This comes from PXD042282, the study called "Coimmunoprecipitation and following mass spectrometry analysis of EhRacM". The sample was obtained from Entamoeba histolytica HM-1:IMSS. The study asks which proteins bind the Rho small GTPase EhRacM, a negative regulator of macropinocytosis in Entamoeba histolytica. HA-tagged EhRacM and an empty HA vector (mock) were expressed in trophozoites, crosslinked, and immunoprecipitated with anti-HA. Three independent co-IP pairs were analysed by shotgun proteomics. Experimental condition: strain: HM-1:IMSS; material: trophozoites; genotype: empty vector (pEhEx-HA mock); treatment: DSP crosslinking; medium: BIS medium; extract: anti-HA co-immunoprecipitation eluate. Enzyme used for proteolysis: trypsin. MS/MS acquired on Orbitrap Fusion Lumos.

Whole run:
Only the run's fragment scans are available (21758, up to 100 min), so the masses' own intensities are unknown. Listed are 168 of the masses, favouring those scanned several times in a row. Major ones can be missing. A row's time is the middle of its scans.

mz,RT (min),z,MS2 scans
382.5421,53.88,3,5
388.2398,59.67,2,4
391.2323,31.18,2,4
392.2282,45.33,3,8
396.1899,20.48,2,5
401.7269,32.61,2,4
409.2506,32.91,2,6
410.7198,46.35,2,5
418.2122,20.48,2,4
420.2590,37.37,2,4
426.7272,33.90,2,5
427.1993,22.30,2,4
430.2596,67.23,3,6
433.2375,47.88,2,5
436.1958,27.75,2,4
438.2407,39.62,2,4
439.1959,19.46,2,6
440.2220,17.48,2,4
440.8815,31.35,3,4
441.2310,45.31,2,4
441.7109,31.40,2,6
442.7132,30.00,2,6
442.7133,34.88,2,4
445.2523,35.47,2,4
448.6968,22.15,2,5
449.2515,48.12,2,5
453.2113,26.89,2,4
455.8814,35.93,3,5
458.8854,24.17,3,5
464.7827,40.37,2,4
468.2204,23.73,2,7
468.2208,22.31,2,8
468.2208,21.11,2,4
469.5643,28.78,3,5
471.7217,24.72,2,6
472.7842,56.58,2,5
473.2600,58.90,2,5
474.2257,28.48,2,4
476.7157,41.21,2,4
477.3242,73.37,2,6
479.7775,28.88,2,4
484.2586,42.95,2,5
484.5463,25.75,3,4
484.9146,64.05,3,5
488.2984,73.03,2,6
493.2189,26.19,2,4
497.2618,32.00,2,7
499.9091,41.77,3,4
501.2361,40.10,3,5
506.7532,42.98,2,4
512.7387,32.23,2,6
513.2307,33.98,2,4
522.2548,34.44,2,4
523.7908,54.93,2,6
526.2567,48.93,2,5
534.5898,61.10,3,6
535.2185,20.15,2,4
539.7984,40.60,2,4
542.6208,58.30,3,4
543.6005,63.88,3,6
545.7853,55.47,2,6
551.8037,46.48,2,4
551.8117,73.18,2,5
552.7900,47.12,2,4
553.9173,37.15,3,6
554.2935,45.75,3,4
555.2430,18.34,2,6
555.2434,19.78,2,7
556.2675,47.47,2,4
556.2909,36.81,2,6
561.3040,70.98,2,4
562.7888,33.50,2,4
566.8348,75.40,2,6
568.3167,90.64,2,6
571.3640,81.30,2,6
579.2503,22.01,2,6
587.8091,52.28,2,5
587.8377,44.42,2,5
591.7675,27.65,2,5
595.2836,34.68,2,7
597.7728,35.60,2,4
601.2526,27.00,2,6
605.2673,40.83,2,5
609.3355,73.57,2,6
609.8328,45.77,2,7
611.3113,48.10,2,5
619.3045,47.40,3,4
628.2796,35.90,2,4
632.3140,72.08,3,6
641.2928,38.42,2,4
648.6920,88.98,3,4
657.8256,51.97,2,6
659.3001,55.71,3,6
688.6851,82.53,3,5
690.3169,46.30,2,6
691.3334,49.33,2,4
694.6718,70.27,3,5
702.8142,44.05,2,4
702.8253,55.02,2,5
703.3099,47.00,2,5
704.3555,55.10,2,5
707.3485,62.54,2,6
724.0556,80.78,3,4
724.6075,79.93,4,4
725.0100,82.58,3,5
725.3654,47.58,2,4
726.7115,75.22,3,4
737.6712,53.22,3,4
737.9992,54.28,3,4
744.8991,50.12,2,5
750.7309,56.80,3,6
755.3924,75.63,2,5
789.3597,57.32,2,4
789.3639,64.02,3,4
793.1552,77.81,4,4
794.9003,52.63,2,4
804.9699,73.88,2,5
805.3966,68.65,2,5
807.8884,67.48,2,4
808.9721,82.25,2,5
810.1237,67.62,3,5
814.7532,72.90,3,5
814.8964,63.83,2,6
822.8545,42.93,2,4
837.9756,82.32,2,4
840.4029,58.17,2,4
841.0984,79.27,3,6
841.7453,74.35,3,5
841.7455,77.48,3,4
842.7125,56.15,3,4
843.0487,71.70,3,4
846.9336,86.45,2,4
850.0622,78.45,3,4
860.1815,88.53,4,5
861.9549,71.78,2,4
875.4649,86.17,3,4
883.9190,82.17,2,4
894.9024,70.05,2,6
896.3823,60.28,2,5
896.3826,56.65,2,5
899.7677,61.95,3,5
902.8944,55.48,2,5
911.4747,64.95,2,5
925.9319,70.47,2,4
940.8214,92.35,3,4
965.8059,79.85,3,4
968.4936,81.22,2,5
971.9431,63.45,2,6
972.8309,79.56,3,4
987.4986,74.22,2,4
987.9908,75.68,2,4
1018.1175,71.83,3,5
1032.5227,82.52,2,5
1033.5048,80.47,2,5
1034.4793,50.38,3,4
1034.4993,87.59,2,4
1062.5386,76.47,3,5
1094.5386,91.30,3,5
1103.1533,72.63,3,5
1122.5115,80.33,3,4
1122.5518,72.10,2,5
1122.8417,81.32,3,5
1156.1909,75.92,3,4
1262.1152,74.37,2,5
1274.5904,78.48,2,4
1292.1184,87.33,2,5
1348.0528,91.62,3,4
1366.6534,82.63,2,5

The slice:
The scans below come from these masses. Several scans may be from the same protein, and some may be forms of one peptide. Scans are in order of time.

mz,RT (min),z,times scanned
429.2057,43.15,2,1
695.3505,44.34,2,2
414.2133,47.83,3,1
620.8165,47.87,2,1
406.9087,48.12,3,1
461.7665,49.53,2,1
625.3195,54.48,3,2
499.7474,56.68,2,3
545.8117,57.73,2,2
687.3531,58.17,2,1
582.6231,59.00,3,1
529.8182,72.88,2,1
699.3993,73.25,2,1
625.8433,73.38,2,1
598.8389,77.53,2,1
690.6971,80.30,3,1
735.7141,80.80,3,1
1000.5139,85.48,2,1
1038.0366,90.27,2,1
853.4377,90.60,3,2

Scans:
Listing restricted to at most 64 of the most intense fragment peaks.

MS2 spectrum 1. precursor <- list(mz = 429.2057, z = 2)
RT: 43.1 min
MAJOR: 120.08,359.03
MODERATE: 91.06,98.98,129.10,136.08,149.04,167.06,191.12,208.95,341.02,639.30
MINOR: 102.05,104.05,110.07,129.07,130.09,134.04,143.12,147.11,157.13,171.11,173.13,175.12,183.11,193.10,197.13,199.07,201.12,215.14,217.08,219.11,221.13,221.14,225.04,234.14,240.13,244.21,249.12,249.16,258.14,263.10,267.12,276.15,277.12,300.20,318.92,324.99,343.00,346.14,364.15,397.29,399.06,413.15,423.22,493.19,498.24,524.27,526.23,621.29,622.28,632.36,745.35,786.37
What each peak is: 147.11 y1 +K, 276.15 y2 +E, 423.22 y3 +F, 524.27 y4 +T, 639.30 y5 +D, 786.37 y6 +F, 219.11 b2 +AF, 129.10 y1-H2O, 130.09 y1-NH3, 258.14 y2-H2O, 621.29 y5-H2O, 191.12 a2, 346.14 int FDT-H2O, 364.15 int FDT, 493.19 int DTFE, 102.05 imm. E, 120.08 imm. F
Call: AFDTFEK
Confidence: 99%
Source protein: Sec7 domain protein (EHI_024590, C4M0K1)

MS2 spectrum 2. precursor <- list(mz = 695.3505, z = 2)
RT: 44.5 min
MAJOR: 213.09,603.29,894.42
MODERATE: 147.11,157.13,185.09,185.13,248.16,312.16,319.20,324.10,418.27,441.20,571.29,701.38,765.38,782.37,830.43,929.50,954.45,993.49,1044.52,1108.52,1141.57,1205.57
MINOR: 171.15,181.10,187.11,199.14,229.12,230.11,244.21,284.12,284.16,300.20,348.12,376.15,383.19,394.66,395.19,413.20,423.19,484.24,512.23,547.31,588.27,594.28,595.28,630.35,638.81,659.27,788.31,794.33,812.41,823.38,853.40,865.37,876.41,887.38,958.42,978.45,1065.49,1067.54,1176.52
What each peak is: 147.11 y1 +K, 248.16 y2 +T, 319.20 y3 +A, 418.27 y4 +V, 547.31 y5 +E, 765.38 y7 +AM[Oxidation], 383.19 y7²⁺, 894.42 y8 +E, 993.49 y9 +V, 1108.52 y10 +D, 1205.57 y11 +P, 603.29 y11²⁺, 638.81 y12²⁺ +A, 185.13 b2 +LA, 630.35 y6-CH4SO, 701.38 y7-CH4SO, 830.43 y8-CH4SO, 876.41 y8-H2O, 929.50 y9-CH4SO, 1044.52 y10-CH4SO, 1141.57 y11-CH4SO, 571.29 y11-CH4SO²⁺, 594.28 y11-H2O²⁺, 157.13 a2, 185.09 int PD-CO, 213.09 int PD, 229.12 int VE, 284.12 int APD, 312.16 int PDV, 348.12 int EAM[Oxidation], 376.15 int M[Oxidation]EV, 441.20 int PDVE, 512.23 int PDVEA, 659.27 int PDVEAM[Oxidation]
Call: LAPDVEAM[Oxidation]EVATK
Confidence: 99%
Source protein: Ribosomal protein L23A, putative (EHI_182850, C4LV64)

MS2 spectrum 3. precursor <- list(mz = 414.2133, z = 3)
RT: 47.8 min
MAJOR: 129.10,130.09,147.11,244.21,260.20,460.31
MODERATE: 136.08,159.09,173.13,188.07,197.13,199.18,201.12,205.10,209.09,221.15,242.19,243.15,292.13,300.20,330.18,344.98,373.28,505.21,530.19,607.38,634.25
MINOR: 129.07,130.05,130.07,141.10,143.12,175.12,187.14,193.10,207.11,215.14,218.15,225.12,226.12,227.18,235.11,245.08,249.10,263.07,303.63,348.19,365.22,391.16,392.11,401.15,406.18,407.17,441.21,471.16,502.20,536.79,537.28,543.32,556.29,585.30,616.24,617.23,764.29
What each peak is: 147.11 y1 +K, 260.20 y2 +I, 373.28 y3 +I, 187.14 y3²⁺, 460.31 y4 +S, 607.38 y5 +F, 243.15 b2 +NK, 505.21 b4 +M[Oxidation]D, 634.25 b5 +E, 391.16 b6²⁺ +F, 129.10 y1-H2O, 130.09 y1-NH3, 242.19 y2-H2O, 226.12 b2-NH3, 441.21 b4-CH4SO, 616.24 b5-H2O, 617.23 b5-NH3, 764.29 b6-NH3, 173.13 int SI-CO, 199.18 int II-CO, 201.12 int SI, 207.11 int FS-CO, 227.18 int II, 235.11 int FS, 245.08 int DE, 263.07 int M[Oxidation]D, 330.18 int FSI-H2O, 348.19 int FSI, 392.11 int M[Oxidation]DE
Call: NKM[Oxidation]DEFSIIK
Confidence: 99%
Source protein: Ribosomal protein L23A, putative (EHI_182850, C4LV64)

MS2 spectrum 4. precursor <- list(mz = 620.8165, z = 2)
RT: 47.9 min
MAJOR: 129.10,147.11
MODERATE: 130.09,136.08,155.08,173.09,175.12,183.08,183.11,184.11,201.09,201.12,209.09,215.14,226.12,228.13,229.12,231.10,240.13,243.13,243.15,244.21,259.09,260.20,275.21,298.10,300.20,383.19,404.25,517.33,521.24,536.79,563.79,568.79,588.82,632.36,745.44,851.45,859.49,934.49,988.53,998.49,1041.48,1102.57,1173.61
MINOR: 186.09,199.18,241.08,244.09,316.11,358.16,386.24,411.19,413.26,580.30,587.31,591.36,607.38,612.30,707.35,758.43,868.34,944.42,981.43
Same neutral mass as scan 3, at another charge and at about the same time. Recurring here: that scan's b2, y1, y2 and y5.
What each peak is: 147.11 y1 +K, 260.20 y2 +I, 607.38 y5 +FSI, 851.45 y7 +DE, 998.49 y8 +M[Oxidation], 563.79 y9²⁺ +K, 243.15 b2 +NK, 868.34 b7, 981.43 b8 +I, 129.10 y1-H2O, 130.09 y1-NH3, 934.49 y8-CH4SO, 226.12 b2-NH3, 588.82 precursor-CH4SO²⁺, 612.30 precursor-NH3²⁺
Call: NKM[Oxidation]DEFSIIK
Confidence: 99%
Source protein: Ribosomal protein L23A, putative (EHI_182850, C4LV64)
Further peaks fit a co-eluting peptide: EADLEEANENLDIEKK/3 at m/z 620.63, with 201.09 b2, 275.21 y2, 316.11 b3, 404.25 y3, 517.33 y4, 632.36 y5, 745.44 y6, 859.49 y7, 988.53 y8, 1102.57 y9, 1173.61 y10

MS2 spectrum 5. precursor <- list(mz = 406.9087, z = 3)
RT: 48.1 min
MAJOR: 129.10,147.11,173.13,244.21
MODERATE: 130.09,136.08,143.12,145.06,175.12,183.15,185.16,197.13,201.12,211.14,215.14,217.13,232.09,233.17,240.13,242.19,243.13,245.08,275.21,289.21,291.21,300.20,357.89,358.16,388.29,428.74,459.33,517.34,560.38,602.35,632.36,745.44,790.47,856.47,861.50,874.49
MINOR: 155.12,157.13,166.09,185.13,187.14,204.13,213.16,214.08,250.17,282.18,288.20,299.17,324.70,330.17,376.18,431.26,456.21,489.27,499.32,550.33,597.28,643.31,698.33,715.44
What each peak is: 147.11 y1 +K, 275.21 y2 +K, 388.29 y3 +L, 459.33 y4 +A, 560.38 y5 +T, 790.47 y7 +TE, 861.50 y8 +A, 431.26 y8²⁺, 357.89 y10³⁺ +PL, 129.10 y1-H2O, 130.09 y1-NH3, 217.13 a2
Call: FPLATETALKK
Confidence: 99%
Source protein: Ribosomal protein L23A, putative (EHI_182850, C4LV64)
Further peaks fit a co-eluting peptide: SGSLELDELKK/3 at m/z 406.89, with 145.06 b2, 232.09 b3, 517.34 y4, 632.36 y5, 745.44 y6, 874.49 y7

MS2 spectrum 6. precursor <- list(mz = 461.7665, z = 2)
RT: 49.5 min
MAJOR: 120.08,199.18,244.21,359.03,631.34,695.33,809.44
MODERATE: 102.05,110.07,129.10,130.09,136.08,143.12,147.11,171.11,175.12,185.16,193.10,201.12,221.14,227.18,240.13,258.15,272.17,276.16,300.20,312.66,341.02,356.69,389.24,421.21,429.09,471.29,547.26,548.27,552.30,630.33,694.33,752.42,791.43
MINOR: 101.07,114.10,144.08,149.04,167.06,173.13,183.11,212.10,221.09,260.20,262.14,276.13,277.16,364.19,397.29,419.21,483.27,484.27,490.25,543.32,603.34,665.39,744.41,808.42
What each peak is: 147.11 y1 +K, 276.16 y2 +E, 389.24 y3 +L, 552.30 y4 +Y, 665.39 y5 +L, 752.42 y6 +S, 809.44 y7 +G, 171.11 b2 +IG, 258.15 b3 +S, 129.10 y1-H2O, 130.09 y1-NH3, 791.43 y7-H2O, 240.13 b3-H2O, 143.12 a2, 364.19 int SLY, 421.21 int GSLY, 102.05 imm. E, 136.08 imm. Y
Call: IGSLYLEK
Confidence: 99%
Source protein: RGS domain-containing protein (EHI_160870, C4M2Q5)

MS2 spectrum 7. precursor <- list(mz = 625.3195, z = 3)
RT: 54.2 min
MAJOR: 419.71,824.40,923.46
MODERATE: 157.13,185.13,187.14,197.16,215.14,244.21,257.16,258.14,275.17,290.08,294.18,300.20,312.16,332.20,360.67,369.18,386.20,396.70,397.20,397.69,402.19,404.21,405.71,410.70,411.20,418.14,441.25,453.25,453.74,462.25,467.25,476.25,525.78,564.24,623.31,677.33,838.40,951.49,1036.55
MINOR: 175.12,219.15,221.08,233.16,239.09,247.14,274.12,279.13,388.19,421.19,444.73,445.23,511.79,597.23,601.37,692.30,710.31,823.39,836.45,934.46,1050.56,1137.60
What each peak is: 275.17 y2 +QK, 404.21 y3 +E, 564.24 y4 +C[Carbamidomethyl], 677.33 y5 +L, 824.40 y6 +F, 923.46 y7 +V, 1036.55 y8 +L, 1137.60 y9 +T, 623.31 b5, 312.16 b5²⁺, 369.18 b6²⁺ +N, 838.40 b7 +T, 419.71 b7²⁺, 951.49 b8 +L, 476.25 b8²⁺, 1050.56 b9 +V, 525.78 b9²⁺, 257.16 y2-H2O, 258.14 y2-NH3, 386.20 y3-H2O, 360.67 b6-NH3²⁺, 410.70 b7-H2O²⁺, 411.20 b7-NH3²⁺, 934.46 b8-NH3, 467.25 b8-H2O²⁺, 187.14 int TL-CO, 215.14 int TL, 219.15 int VF-CO, 247.14 int VF, 274.12 int LC[Carbamidomethyl], 290.08 int C[Carbamidomethyl]E, 418.14 int C[Carbamidomethyl]EQ, 421.19 int FLC[Carbamidomethyl]
Call: KIEDHNTLVFLC[Carbamidomethyl]EQK
Confidence: 99%
Source protein: Ribosomal protein L23A, putative (EHI_182850, C4LV64)

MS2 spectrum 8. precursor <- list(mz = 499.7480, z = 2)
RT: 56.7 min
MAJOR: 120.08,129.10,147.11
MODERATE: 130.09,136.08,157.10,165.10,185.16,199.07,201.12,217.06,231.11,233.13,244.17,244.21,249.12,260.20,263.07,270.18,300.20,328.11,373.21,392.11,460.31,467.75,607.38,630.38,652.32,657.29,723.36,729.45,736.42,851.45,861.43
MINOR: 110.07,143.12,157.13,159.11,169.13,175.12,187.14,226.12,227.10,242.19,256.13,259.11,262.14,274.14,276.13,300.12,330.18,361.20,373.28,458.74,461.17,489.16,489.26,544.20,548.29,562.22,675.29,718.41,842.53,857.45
Against scan 3, the neutral mass is about 242.14 Da lighter. Recurring here: that scan's y1, y2, y3, y4 and y5. Shifted by that mass: scan 3's b4 to 263.07 (b2 here), b5 to 392.11 (b3 here).
What each peak is: 147.11 y1 +K, 260.20 y2 +I, 373.28 y3 +I, 460.31 y4 +S, 607.38 y5 +F, 736.42 y6 +E, 851.45 y7 +D, 263.07 b2 +M[Oxidation]D, 392.11 b3 +E, 129.10 y1-H2O, 130.09 y1-NH3, 242.19 y2-H2O, 718.41 y6-H2O, 199.07 b2-CH4SO, 328.11 b3-CH4SO, 562.22 b5-CH4SO, 675.29 b6-CH4SO, 467.75 precursor-CH4SO²⁺, 120.08 imm. F
Call: M[Oxidation]DEFSIIK
Confidence: 99%
Source protein: Ribosomal protein L23A, putative (EHI_182850, C4LV64)
Further peaks fit a co-eluting peptide: GVIVSSVIPK/2 at m/z 499.82, with 157.10 b2, 244.17 y2, 270.18 b3, 630.38 y6, 729.45 y7, 842.53 y8

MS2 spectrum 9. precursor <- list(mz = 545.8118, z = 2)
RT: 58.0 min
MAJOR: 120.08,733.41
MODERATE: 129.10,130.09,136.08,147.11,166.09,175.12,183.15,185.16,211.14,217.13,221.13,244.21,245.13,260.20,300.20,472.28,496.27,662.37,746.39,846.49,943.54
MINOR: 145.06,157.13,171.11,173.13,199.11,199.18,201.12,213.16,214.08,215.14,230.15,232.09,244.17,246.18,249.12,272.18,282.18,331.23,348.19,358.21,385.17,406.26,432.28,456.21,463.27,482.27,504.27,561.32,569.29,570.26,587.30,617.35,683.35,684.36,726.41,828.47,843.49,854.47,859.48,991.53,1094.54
Compared with scan 5, the neutral mass is about 128.10 Da lighter. Recurring here: scan 5's y1. Shifted by that mass: that scan's y3 to 260.20 (y2 here), y4 to 331.23 (y3 here), y5 to 432.28 (y4 here), y7 to 662.37 (y6 here), y8 to 733.41 (y7 here).
What each peak is: 147.11 y1 +K, 260.20 y2 +L, 331.23 y3 +A, 432.28 y4 +T, 561.32 y5 +E, 662.37 y6 +T, 733.41 y7 +A, 846.49 y8 +L, 943.54 y9 +P, 472.28 y9²⁺, 245.13 b2 +FP, 358.21 b3 +L, 129.10 y1-H2O, 130.09 y1-NH3, 463.27 y9-H2O²⁺, 217.13 a2, 183.15 int PL-CO, 211.14 int PL, 282.18 int PLA, 120.08 imm. F
Call: FPLATETALK
Confidence: 99%
Source protein: Ribosomal protein L23A, putative (EHI_182850, C4LV64)

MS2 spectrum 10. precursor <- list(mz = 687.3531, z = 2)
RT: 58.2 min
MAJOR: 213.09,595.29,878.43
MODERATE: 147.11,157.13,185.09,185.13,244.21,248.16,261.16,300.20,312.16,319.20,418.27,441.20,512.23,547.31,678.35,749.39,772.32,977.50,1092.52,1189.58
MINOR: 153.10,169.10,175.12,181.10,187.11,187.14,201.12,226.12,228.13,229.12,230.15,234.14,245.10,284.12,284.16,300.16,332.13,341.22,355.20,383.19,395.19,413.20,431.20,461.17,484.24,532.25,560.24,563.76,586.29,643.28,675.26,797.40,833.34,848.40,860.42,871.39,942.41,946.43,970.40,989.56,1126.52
Relative to scan 2, this peptide measures about 15.99 Da lighter. Shared peaks include scan 2's b2, y1, y2, y3, y4 and y5. Shifted by that mass: scan 2's y7 to 749.39, y8 to 878.43, y9 to 977.50, y10 to 1092.52, y11 to 1189.58.
What each peak is: 147.11 y1 +K, 248.16 y2 +T, 319.20 y3 +A, 418.27 y4 +V, 547.31 y5 +E, 678.35 y6 +M, 749.39 y7 +A, 878.43 y8 +E, 977.50 y9 +V, 1092.52 y10 +D, 1189.58 y11 +P, 595.29 y11²⁺, 185.13 b2 +LA, 230.15 y2-H2O, 860.42 y8-H2O, 586.29 y11-H2O²⁺, 157.13 a2, 169.10 int AP, 185.09 int PD-CO, 201.12 int VE-CO, 213.09 int PD, 229.12 int VE, 284.12 int APD, 300.16 int VEA, 312.16 int PDV, 332.13 int EAM, 383.19 int APDV, 431.20 int VEAM, 441.20 int PDVE, 461.17 int EAME, 512.23 int PDVEA, 643.28 int PDVEAM
Call: LAPDVEAMEVATK
Confidence: 99%
Source protein: Ribosomal protein L23A, putative (EHI_182850, C4LV64)

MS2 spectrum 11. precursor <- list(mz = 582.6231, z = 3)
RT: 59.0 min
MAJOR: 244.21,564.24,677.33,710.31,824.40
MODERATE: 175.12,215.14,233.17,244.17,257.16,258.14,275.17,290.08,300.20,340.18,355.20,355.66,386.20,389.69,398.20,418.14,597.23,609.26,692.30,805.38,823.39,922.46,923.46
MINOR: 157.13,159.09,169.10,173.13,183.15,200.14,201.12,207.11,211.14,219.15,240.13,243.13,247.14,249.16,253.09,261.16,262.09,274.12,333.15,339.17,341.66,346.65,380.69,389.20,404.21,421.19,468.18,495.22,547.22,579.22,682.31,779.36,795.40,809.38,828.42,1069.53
Compared with scan 7, this peptide measures about 128.09 Da lighter. Shared peaks include that scan's y2, y3, y4, y5, y6 and y7. Shifted by that mass, divided by the ion's charge: that scan's b5 to 495.22 (b4 here), b7 to 710.31 (b6 here), b7²⁺ to 355.66 (b6²⁺ here), b8 to 823.39 (b7 here), b9 to 922.46 (b8 here).
What each peak is: 275.17 y2 +QK, 404.21 y3 +E, 564.24 y4 +C[Carbamidomethyl], 677.33 y5 +L, 339.17 y5²⁺, 824.40 y6 +F, 923.46 y7 +V, 243.13 b2 +IE, 495.22 b4 +DH, 609.26 b5 +N, 710.31 b6 +T, 355.66 b6²⁺, 823.39 b7 +L, 922.46 b8 +V, 1069.53 b9 +F, 257.16 y2-H2O, 258.14 y2-NH3, 386.20 y3-H2O, 547.22 y4-NH3, 692.30 b6-H2O, 346.65 b6-H2O²⁺, 805.38 b7-H2O, 215.14 a2, 682.31 a6, 795.40 a7, 219.15 int VF-CO, 233.17 int FL-CO, 247.14 int VF, 253.09 int DH, 261.16 int FL, 262.09 int C[Carbamidomethyl]E-CO, 274.12 int LC[Carbamidomethyl], 290.08 int C[Carbamidomethyl]E, 418.14 int C[Carbamidomethyl]EQ, 421.19 int FLC[Carbamidomethyl], 468.18 int DHNT
Call: IEDHNTLVFLC[Carbamidomethyl]EQK
Confidence: 99%
Source protein: Ribosomal protein L23A, putative (EHI_182850, C4LV64)

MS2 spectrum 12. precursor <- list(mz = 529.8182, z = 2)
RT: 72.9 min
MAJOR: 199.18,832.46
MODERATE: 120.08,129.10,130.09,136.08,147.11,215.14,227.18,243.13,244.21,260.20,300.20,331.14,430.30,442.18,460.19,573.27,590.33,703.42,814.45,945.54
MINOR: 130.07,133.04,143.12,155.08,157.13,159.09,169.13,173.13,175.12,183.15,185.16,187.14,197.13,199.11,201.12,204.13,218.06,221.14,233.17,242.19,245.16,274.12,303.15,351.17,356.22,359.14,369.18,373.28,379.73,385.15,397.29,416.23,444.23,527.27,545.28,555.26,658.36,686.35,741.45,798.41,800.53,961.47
What each peak is: 147.11 y1 +K, 260.20 y2 +L, 373.28 y3 +I, 430.30 y4 +G, 590.33 y5 +C[Carbamidomethyl], 703.42 y6 +L, 832.46 y7 +E, 945.54 y8 +L, 227.18 b2 +LL, 356.22 b3 +E, 686.35 b6 +LC[Carbamidomethyl]G, 129.10 y1-H2O, 130.09 y1-NH3, 242.19 y2-H2O, 814.45 y7-H2O, 199.18 a2, 658.36 a6, 215.14 int LE-CO, 218.06 int C[Carbamidomethyl]G, 243.13 int LE, 274.12 int LC[Carbamidomethyl], 331.14 int LC[Carbamidomethyl]G, 444.23 int LC[Carbamidomethyl]GI, 460.19 int ELC[Carbamidomethyl]G, 133.04 imm. C(cam)
Call: LLELC[Carbamidomethyl]GILK
Confidence: 99%
Source protein: Sec7 domain protein (EHI_024590, C4M0K1)

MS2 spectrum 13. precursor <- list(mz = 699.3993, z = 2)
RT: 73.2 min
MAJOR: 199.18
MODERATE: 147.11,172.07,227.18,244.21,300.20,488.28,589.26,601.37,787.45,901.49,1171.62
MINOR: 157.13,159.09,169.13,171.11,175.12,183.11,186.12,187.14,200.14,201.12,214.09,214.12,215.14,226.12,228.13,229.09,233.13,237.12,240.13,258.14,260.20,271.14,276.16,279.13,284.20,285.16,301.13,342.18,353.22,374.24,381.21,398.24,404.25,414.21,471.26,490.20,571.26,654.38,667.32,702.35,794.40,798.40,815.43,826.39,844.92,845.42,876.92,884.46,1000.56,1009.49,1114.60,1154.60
What each peak is: 147.11 y1 +K, 260.20 y2 +I, 374.24 y3 +N, 488.28 y4 +N, 601.37 y5 +L, 787.45 y6 +W, 901.49 y7 +N, 1000.56 y8 +V, 1114.60 y9 +N, 1171.62 y10 +G, 227.18 b2 +LI, 284.20 b3 +G, 398.24 b4 +N, 471.26 y4-NH3, 884.46 y7-NH3, 1154.60 y10-NH3, 381.21 b4-NH3, 199.18 a2, 171.11 int IG, 172.07 int GN, 186.12 int NV-CO, 200.14 int LN-CO, 214.12 int NV, 228.13 int LN, 229.09 int NN, 271.14 int GNV, 285.16 int IGN, 301.13 int NW, 342.18 int LNN, 414.21 int NWL, 159.09 imm. W
Call: LIGNVNWLNNIK
Confidence: 99%
Source protein: Sec7 domain protein (EHI_024590, C4M0K1)

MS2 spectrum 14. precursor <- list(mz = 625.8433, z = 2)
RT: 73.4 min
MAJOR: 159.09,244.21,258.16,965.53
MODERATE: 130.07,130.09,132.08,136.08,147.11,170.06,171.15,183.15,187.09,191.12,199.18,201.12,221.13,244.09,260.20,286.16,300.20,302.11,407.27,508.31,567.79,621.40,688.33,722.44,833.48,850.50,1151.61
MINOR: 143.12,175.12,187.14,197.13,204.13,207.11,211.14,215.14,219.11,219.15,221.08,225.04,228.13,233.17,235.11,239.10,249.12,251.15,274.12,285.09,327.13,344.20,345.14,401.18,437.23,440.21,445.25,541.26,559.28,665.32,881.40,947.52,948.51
What each peak is: 147.11 y1 +K, 260.20 y2 +L, 407.27 y3 +F, 508.31 y4 +T, 621.40 y5 +L, 722.44 y6 +T, 850.50 y7 +Q, 965.53 y8 +D, 1151.61 y9 +W, 286.16 b2 +VW, 401.18 b3 +D, 130.09 y1-NH3, 833.48 y7-NH3, 947.52 y8-H2O, 948.51 y8-NH3, 567.79 y9-NH3²⁺, 258.16 a2, 187.14 int TL-CO, 197.13 int TL-H2O, 215.14 int TL, 221.13 int TF-CO, 244.09 int DQ, 249.12 int TF, 274.12 int WD-CO, 302.11 int WD, 327.13 int DQT-H2O, 345.14 int DQT, 159.09 imm. W
Call: VWDQTLTFLK
Confidence: 99%
Source protein: Sec7 domain protein (EHI_024590, C4M0K1)

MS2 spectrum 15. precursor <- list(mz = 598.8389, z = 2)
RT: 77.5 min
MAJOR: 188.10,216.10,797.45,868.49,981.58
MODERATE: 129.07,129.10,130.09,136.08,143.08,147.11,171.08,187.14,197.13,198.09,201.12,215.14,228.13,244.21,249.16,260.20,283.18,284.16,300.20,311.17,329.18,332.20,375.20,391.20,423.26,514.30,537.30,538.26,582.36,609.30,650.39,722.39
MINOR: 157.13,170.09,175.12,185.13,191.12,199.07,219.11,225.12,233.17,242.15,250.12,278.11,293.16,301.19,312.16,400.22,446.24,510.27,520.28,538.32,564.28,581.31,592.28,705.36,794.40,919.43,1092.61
What each peak is: 147.11 y1 +K, 260.20 y2 +I, 423.26 y3 +Y, 537.30 y4 +N, 650.39 y5 +L, 797.45 y6 +F, 868.49 y7 +A, 981.58 y8 +L, 216.10 b2 +NT, 329.18 b3 +L, 400.22 b4 +A, 129.10 y1-H2O, 130.09 y1-NH3, 520.28 y4-NH3, 198.09 b2-H2O, 199.07 b2-NH3, 311.17 b3-H2O, 312.16 b3-NH3, 188.10 a2, 301.19 a3, 157.13 int LA-CO, 185.13 int LA, 187.14 int TL-CO, 191.12 int AF-CO, 197.13 int TL-H2O, 215.14 int TL, 219.11 int AF, 228.13 int LN, 250.12 int NY-CO, 278.11 int NY, 332.20 int LAF, 375.20 int FLN, 391.20 int LNY, 446.24 int AFLN, 538.26 int FLNY, 136.08 imm. Y
Call: NTLAFLNYIK
Confidence: 99%
Source protein: RGS domain-containing protein (EHI_160870, C4M2Q5)

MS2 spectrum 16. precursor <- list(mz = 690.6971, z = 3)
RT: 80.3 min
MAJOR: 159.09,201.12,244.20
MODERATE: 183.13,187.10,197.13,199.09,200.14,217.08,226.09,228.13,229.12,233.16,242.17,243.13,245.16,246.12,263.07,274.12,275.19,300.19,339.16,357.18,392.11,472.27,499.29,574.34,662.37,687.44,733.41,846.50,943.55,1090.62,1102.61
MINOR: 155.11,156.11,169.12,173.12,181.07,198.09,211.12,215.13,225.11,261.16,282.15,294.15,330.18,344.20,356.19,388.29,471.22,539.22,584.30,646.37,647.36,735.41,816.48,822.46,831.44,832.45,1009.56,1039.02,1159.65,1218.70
Against scan 8, the neutral mass is about 1071.59 Da heavier. Recurring here: that scan's b2 and b3. Moved by the same mass: scan 8's y1 to 1218.70 (y11 here).
What each peak is: 662.37 y6, 733.41 y7 +A, 846.50 y8 +L, 943.55 y9 +P, 472.27 y9²⁺, 1090.62 y10 +F, 1218.70 y11 +K, 263.07 b2 +M[Oxidation]D, 392.11 b3 +E
Call: M[Oxidation]DEFSIIKFPLATETALK
Confidence: 90%
Source protein: Ribosomal protein L23A, putative (EHI_182850, C4LV64)

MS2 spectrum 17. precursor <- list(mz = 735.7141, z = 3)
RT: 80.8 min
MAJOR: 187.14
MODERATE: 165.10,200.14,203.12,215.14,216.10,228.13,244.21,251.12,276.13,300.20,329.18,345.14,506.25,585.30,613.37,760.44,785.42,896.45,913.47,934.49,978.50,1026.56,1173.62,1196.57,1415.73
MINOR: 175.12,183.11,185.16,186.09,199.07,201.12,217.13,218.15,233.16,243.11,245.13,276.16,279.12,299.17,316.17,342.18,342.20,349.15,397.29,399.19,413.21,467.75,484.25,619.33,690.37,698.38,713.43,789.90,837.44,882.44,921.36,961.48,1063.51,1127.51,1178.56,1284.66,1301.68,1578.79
What each peak is: 218.15 y2 +AK, 484.25 y4 +HE, 585.30 y5 +T, 698.38 y6 +I, 785.42 y7 +S, 913.47 y8 +Q, 1026.56 y9 +I, 1173.62 y10 +F, 1301.68 y11 +Q, 1415.73 y12 +N, 1578.79 y13 +Y, 789.90 y13²⁺, 882.44 y15²⁺ +NA, 215.14 b2 +TL, 329.18 b3 +N, 200.14 y2-H2O, 201.12 y2-NH3, 896.45 y8-NH3, 1284.66 y11-NH3, 187.14 a2, 186.09 int NA, 216.10 int QS, 228.13 int LN, 243.11 int NQ, 276.13 int QF, 299.17 int INA, 342.18 int NIN, 349.15 int NAY, 413.21 int NINA
Call: TLNINAYNQFIQSITHEAK
Confidence: 99%
Source protein: Sec7 domain protein (EHI_024590, C4M0K1)

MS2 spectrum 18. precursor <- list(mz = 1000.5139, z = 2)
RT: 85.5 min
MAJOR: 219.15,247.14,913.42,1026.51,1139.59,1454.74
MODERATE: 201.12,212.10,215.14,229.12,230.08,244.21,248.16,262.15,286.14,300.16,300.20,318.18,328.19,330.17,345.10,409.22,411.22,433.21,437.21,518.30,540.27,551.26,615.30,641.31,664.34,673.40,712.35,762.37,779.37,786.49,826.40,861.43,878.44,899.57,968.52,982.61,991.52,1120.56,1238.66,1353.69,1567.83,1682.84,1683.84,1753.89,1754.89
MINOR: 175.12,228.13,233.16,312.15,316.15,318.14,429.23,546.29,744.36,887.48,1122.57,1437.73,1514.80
What each peak is: 248.16 y2 +TK, 411.22 y3 +Y, 540.27 y4 +E, 641.31 y5 +T, 712.35 y6 +A, 826.40 y7 +N, 913.42 y8 +S, 1026.51 y9 +L, 1139.59 y10 +I, 1238.66 y11 +V, 1353.69 y12 +D, 1454.74 y13 +T, 1567.83 y14 +L, 1682.84 y15 +D, 1753.89 y16 +A, 247.14 b2 +FV, 318.18 b3 +A, 433.21 b4 +D, 546.29 b5 +L, 762.37 b7 +TD, 861.43 b8 +V, 1122.57 y10-NH3, 744.36 b7-H2O, 219.15 a2, 518.30 a5, 201.12 int LS, 215.14 int LT, 229.12 int DL, 286.14 int VAD, 300.16 int ADL, 312.15 int DLT-H2O, 316.15 int TDV, 328.19 int DVI, 330.17 int DLT, 429.23 int LTDV, 1683.84 y15 isotope, 1754.89 y16 isotope
Call: FVADLTDVILSNATEYTK
Confidence: 99%
Source protein: Sec7 domain protein (EHI_024590, C4M0K1)

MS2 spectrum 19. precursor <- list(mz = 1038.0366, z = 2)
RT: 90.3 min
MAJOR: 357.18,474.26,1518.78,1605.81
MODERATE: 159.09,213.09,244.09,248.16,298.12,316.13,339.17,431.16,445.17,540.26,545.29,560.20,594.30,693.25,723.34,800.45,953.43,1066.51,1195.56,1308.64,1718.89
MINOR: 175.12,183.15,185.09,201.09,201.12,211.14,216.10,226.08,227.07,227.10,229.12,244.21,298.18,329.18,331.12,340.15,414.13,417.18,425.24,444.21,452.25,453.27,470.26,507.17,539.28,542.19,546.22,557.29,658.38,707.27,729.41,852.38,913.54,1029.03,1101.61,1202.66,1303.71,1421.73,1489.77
What each peak is: 175.12 y1 +R, 594.30 y5, 723.34 y6 +E, 852.38 y7 +E, 953.43 y8 +T, 1066.51 y9 +I, 1195.56 y10 +E, 1308.64 y11 +L, 1421.73 y12 +I, 1518.78 y13 +P, 1605.81 y14 +S, 1718.89 y15 +I, 244.09 b2 +QD, 357.18 b3 +L, 470.26 b4 +I, 557.29 b5 +S, 226.08 b2-H2O, 227.07 b2-NH3, 339.17 b3-H2O, 340.15 b3-NH3, 452.25 b4-H2O, 539.28 b5-H2O, 540.26 b5-NH3, 216.10 a2, 329.18 a3, 1029.03 precursor-H2O²⁺, 183.15 int PI-CO, 185.09 int SP, 201.12 int IS, 211.14 int PI, 229.12 int DL, 298.18 int ISP, 453.27 int PILE
Call: QDLISPILEITEESFNAR
Confidence: 99%
Source protein: Sec7 domain protein (EHI_024590, C4M0K1)

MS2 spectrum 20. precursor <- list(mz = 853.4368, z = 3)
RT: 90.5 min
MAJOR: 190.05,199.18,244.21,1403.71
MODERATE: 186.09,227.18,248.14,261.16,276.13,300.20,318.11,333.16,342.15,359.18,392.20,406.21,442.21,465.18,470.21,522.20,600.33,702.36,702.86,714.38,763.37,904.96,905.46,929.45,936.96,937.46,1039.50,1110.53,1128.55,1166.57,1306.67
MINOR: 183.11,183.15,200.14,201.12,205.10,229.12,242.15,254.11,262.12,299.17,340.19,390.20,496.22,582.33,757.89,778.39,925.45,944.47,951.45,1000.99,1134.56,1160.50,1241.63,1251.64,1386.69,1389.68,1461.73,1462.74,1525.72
What each peak is: 261.16 y2 +NK, 390.20 y3 +E, 600.33 y5 +PL, 714.38 y6 +N, 1128.55 y10, 1241.63 y11 +L, 1525.72 y13 +HM[Oxidation], 763.37 y13²⁺, 1166.57 y20²⁺, 227.18 b2 +IL, 582.33 y5-H2O, 925.45 y8-NH3, 1461.73 y13-CH4SO, 199.18 a2, 299.17 int LAN, 333.16 int ANF, 340.19 int PLE
Call: ILANFVEFVHM[Oxidation]LGEEVNPLENK
Confidence: 90%
Source protein: RGS domain-containing protein (EHI_160870, C4M2Q5)

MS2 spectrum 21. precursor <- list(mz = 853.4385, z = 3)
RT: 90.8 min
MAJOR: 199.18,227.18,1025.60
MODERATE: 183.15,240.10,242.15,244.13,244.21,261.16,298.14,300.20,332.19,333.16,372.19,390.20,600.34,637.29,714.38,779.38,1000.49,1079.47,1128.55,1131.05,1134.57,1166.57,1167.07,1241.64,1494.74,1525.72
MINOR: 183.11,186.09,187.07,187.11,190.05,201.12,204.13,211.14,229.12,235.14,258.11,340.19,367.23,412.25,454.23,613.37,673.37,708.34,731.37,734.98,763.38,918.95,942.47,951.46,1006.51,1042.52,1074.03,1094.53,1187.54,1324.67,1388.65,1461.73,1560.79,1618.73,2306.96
Same precursor as scan 20 and at about the same time. The peaks in common include that scan's y3, y5, y6, y10, y11, y13, y13²⁺ and y20²⁺.
What each peak is: 261.16 y2 +NK, 390.20 y3 +E, 600.34 y5 +PL, 714.38 y6 +N, 1128.55 y10, 1241.64 y11 +L, 1388.65 y12 +M[Oxidation], 1525.72 y13 +H, 763.38 y13²⁺, 1000.49 y17²⁺, 1074.03 y18²⁺ +F, 1131.05 y19²⁺ +N, 1166.57 y20²⁺ +A, 227.18 b2 +IL, 412.25 b4 +AN, 244.13 y2-NH3, 372.19 y3-H2O, 1324.67 y12-CH4SO, 1461.73 y13-CH4SO, 731.37 y13-CH4SO²⁺, 1560.79 y14-CH4SO, 1134.57 y20-CH4SO²⁺, 199.18 a2, 183.15 int PL-CO, 186.09 int AN, 187.07 int GE, 201.12 int VE-CO, 211.14 int PL, 229.12 int VE, 333.16 int ANF, 340.19 int PLE, 454.23 int NPLE, 1167.07 y20²⁺ isotope
Call: ILANFVEFVHM[Oxidation]LGEEVNPLENK
Confidence: 99%
Source protein: RGS domain-containing protein (EHI_160870, C4M2Q5)

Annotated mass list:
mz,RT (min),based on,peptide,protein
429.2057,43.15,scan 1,AFDTFEK,Sec7 domain protein (C4M0K1)
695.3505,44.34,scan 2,LAPDVEAM[Oxidation]EVATK,"Ribosomal protein L23A, putative (C4LV64)"
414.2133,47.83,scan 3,NKM[Oxidation]DEFSIIK,"Ribosomal protein L23A, putative (C4LV64)"
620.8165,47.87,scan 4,NKM[Oxidation]DEFSIIK,"Ribosomal protein L23A, putative (C4LV64)"
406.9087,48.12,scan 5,FPLATETALKK,"Ribosomal protein L23A, putative (C4LV64)"
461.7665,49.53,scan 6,IGSLYLEK,RGS domain-containing protein (C4M2Q5)
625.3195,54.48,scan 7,KIEDHNTLVFLC[Carbamidomethyl]EQK,"Ribosomal protein L23A, putative (C4LV64)"
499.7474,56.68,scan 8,M[Oxidation]DEFSIIK,"Ribosomal protein L23A, putative (C4LV64)"
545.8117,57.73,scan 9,FPLATETALK,"Ribosomal protein L23A, putative (C4LV64)"
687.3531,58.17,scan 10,LAPDVEAMEVATK,"Ribosomal protein L23A, putative (C4LV64)"
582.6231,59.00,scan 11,IEDHNTLVFLC[Carbamidomethyl]EQK,"Ribosomal protein L23A, putative (C4LV64)"
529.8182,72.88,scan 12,LLELC[Carbamidomethyl]GILK,Sec7 domain protein (C4M0K1)
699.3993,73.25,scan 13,LIGNVNWLNNIK,Sec7 domain protein (C4M0K1)
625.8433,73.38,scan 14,VWDQTLTFLK,Sec7 domain protein (C4M0K1)
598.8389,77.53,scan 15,NTLAFLNYIK,RGS domain-containing protein (C4M2Q5)
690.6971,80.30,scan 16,M[Oxidation]DEFSIIKFPLATETALK,"Ribosomal protein L23A, putative (C4LV64)"
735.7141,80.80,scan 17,TLNINAYNQFIQSITHEAK,Sec7 domain protein (C4M0K1)
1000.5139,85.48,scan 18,FVADLTDVILSNATEYTK,Sec7 domain protein (C4M0K1)
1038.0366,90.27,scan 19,QDLISPILEITEESFNAR,Sec7 domain protein (C4M0K1)
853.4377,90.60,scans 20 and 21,ILANFVEFVHM[Oxidation]LGEEVNPLENK,RGS domain-containing protein (C4M2Q5)

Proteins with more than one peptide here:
- Scans 1, 12, 13, 14, 17, 18 and 19: 7 peptides of Sec7 domain protein (EHI_024590, C4M0K1). These scans cover residues 26-34, 51-68, 222-240, 276-293, 587-593, 952-963 and 1177-1186 of its 1445 residues.
- Scans 2, 3, 4, 5, 7, 8, 9, 10, 11 and 16: 8 peptides of Ribosomal protein L23A, putative (EHI_182850, C4LV64). These scans cover residues 34-68 and 105-117 of its 121 residues.
- Scans 6, 15, 20 and 21: 3 peptides of RGS domain-containing protein (EHI_160870, C4M2Q5). These scans cover residues 189-196, 421-430 and 639-660 of its 724 residues.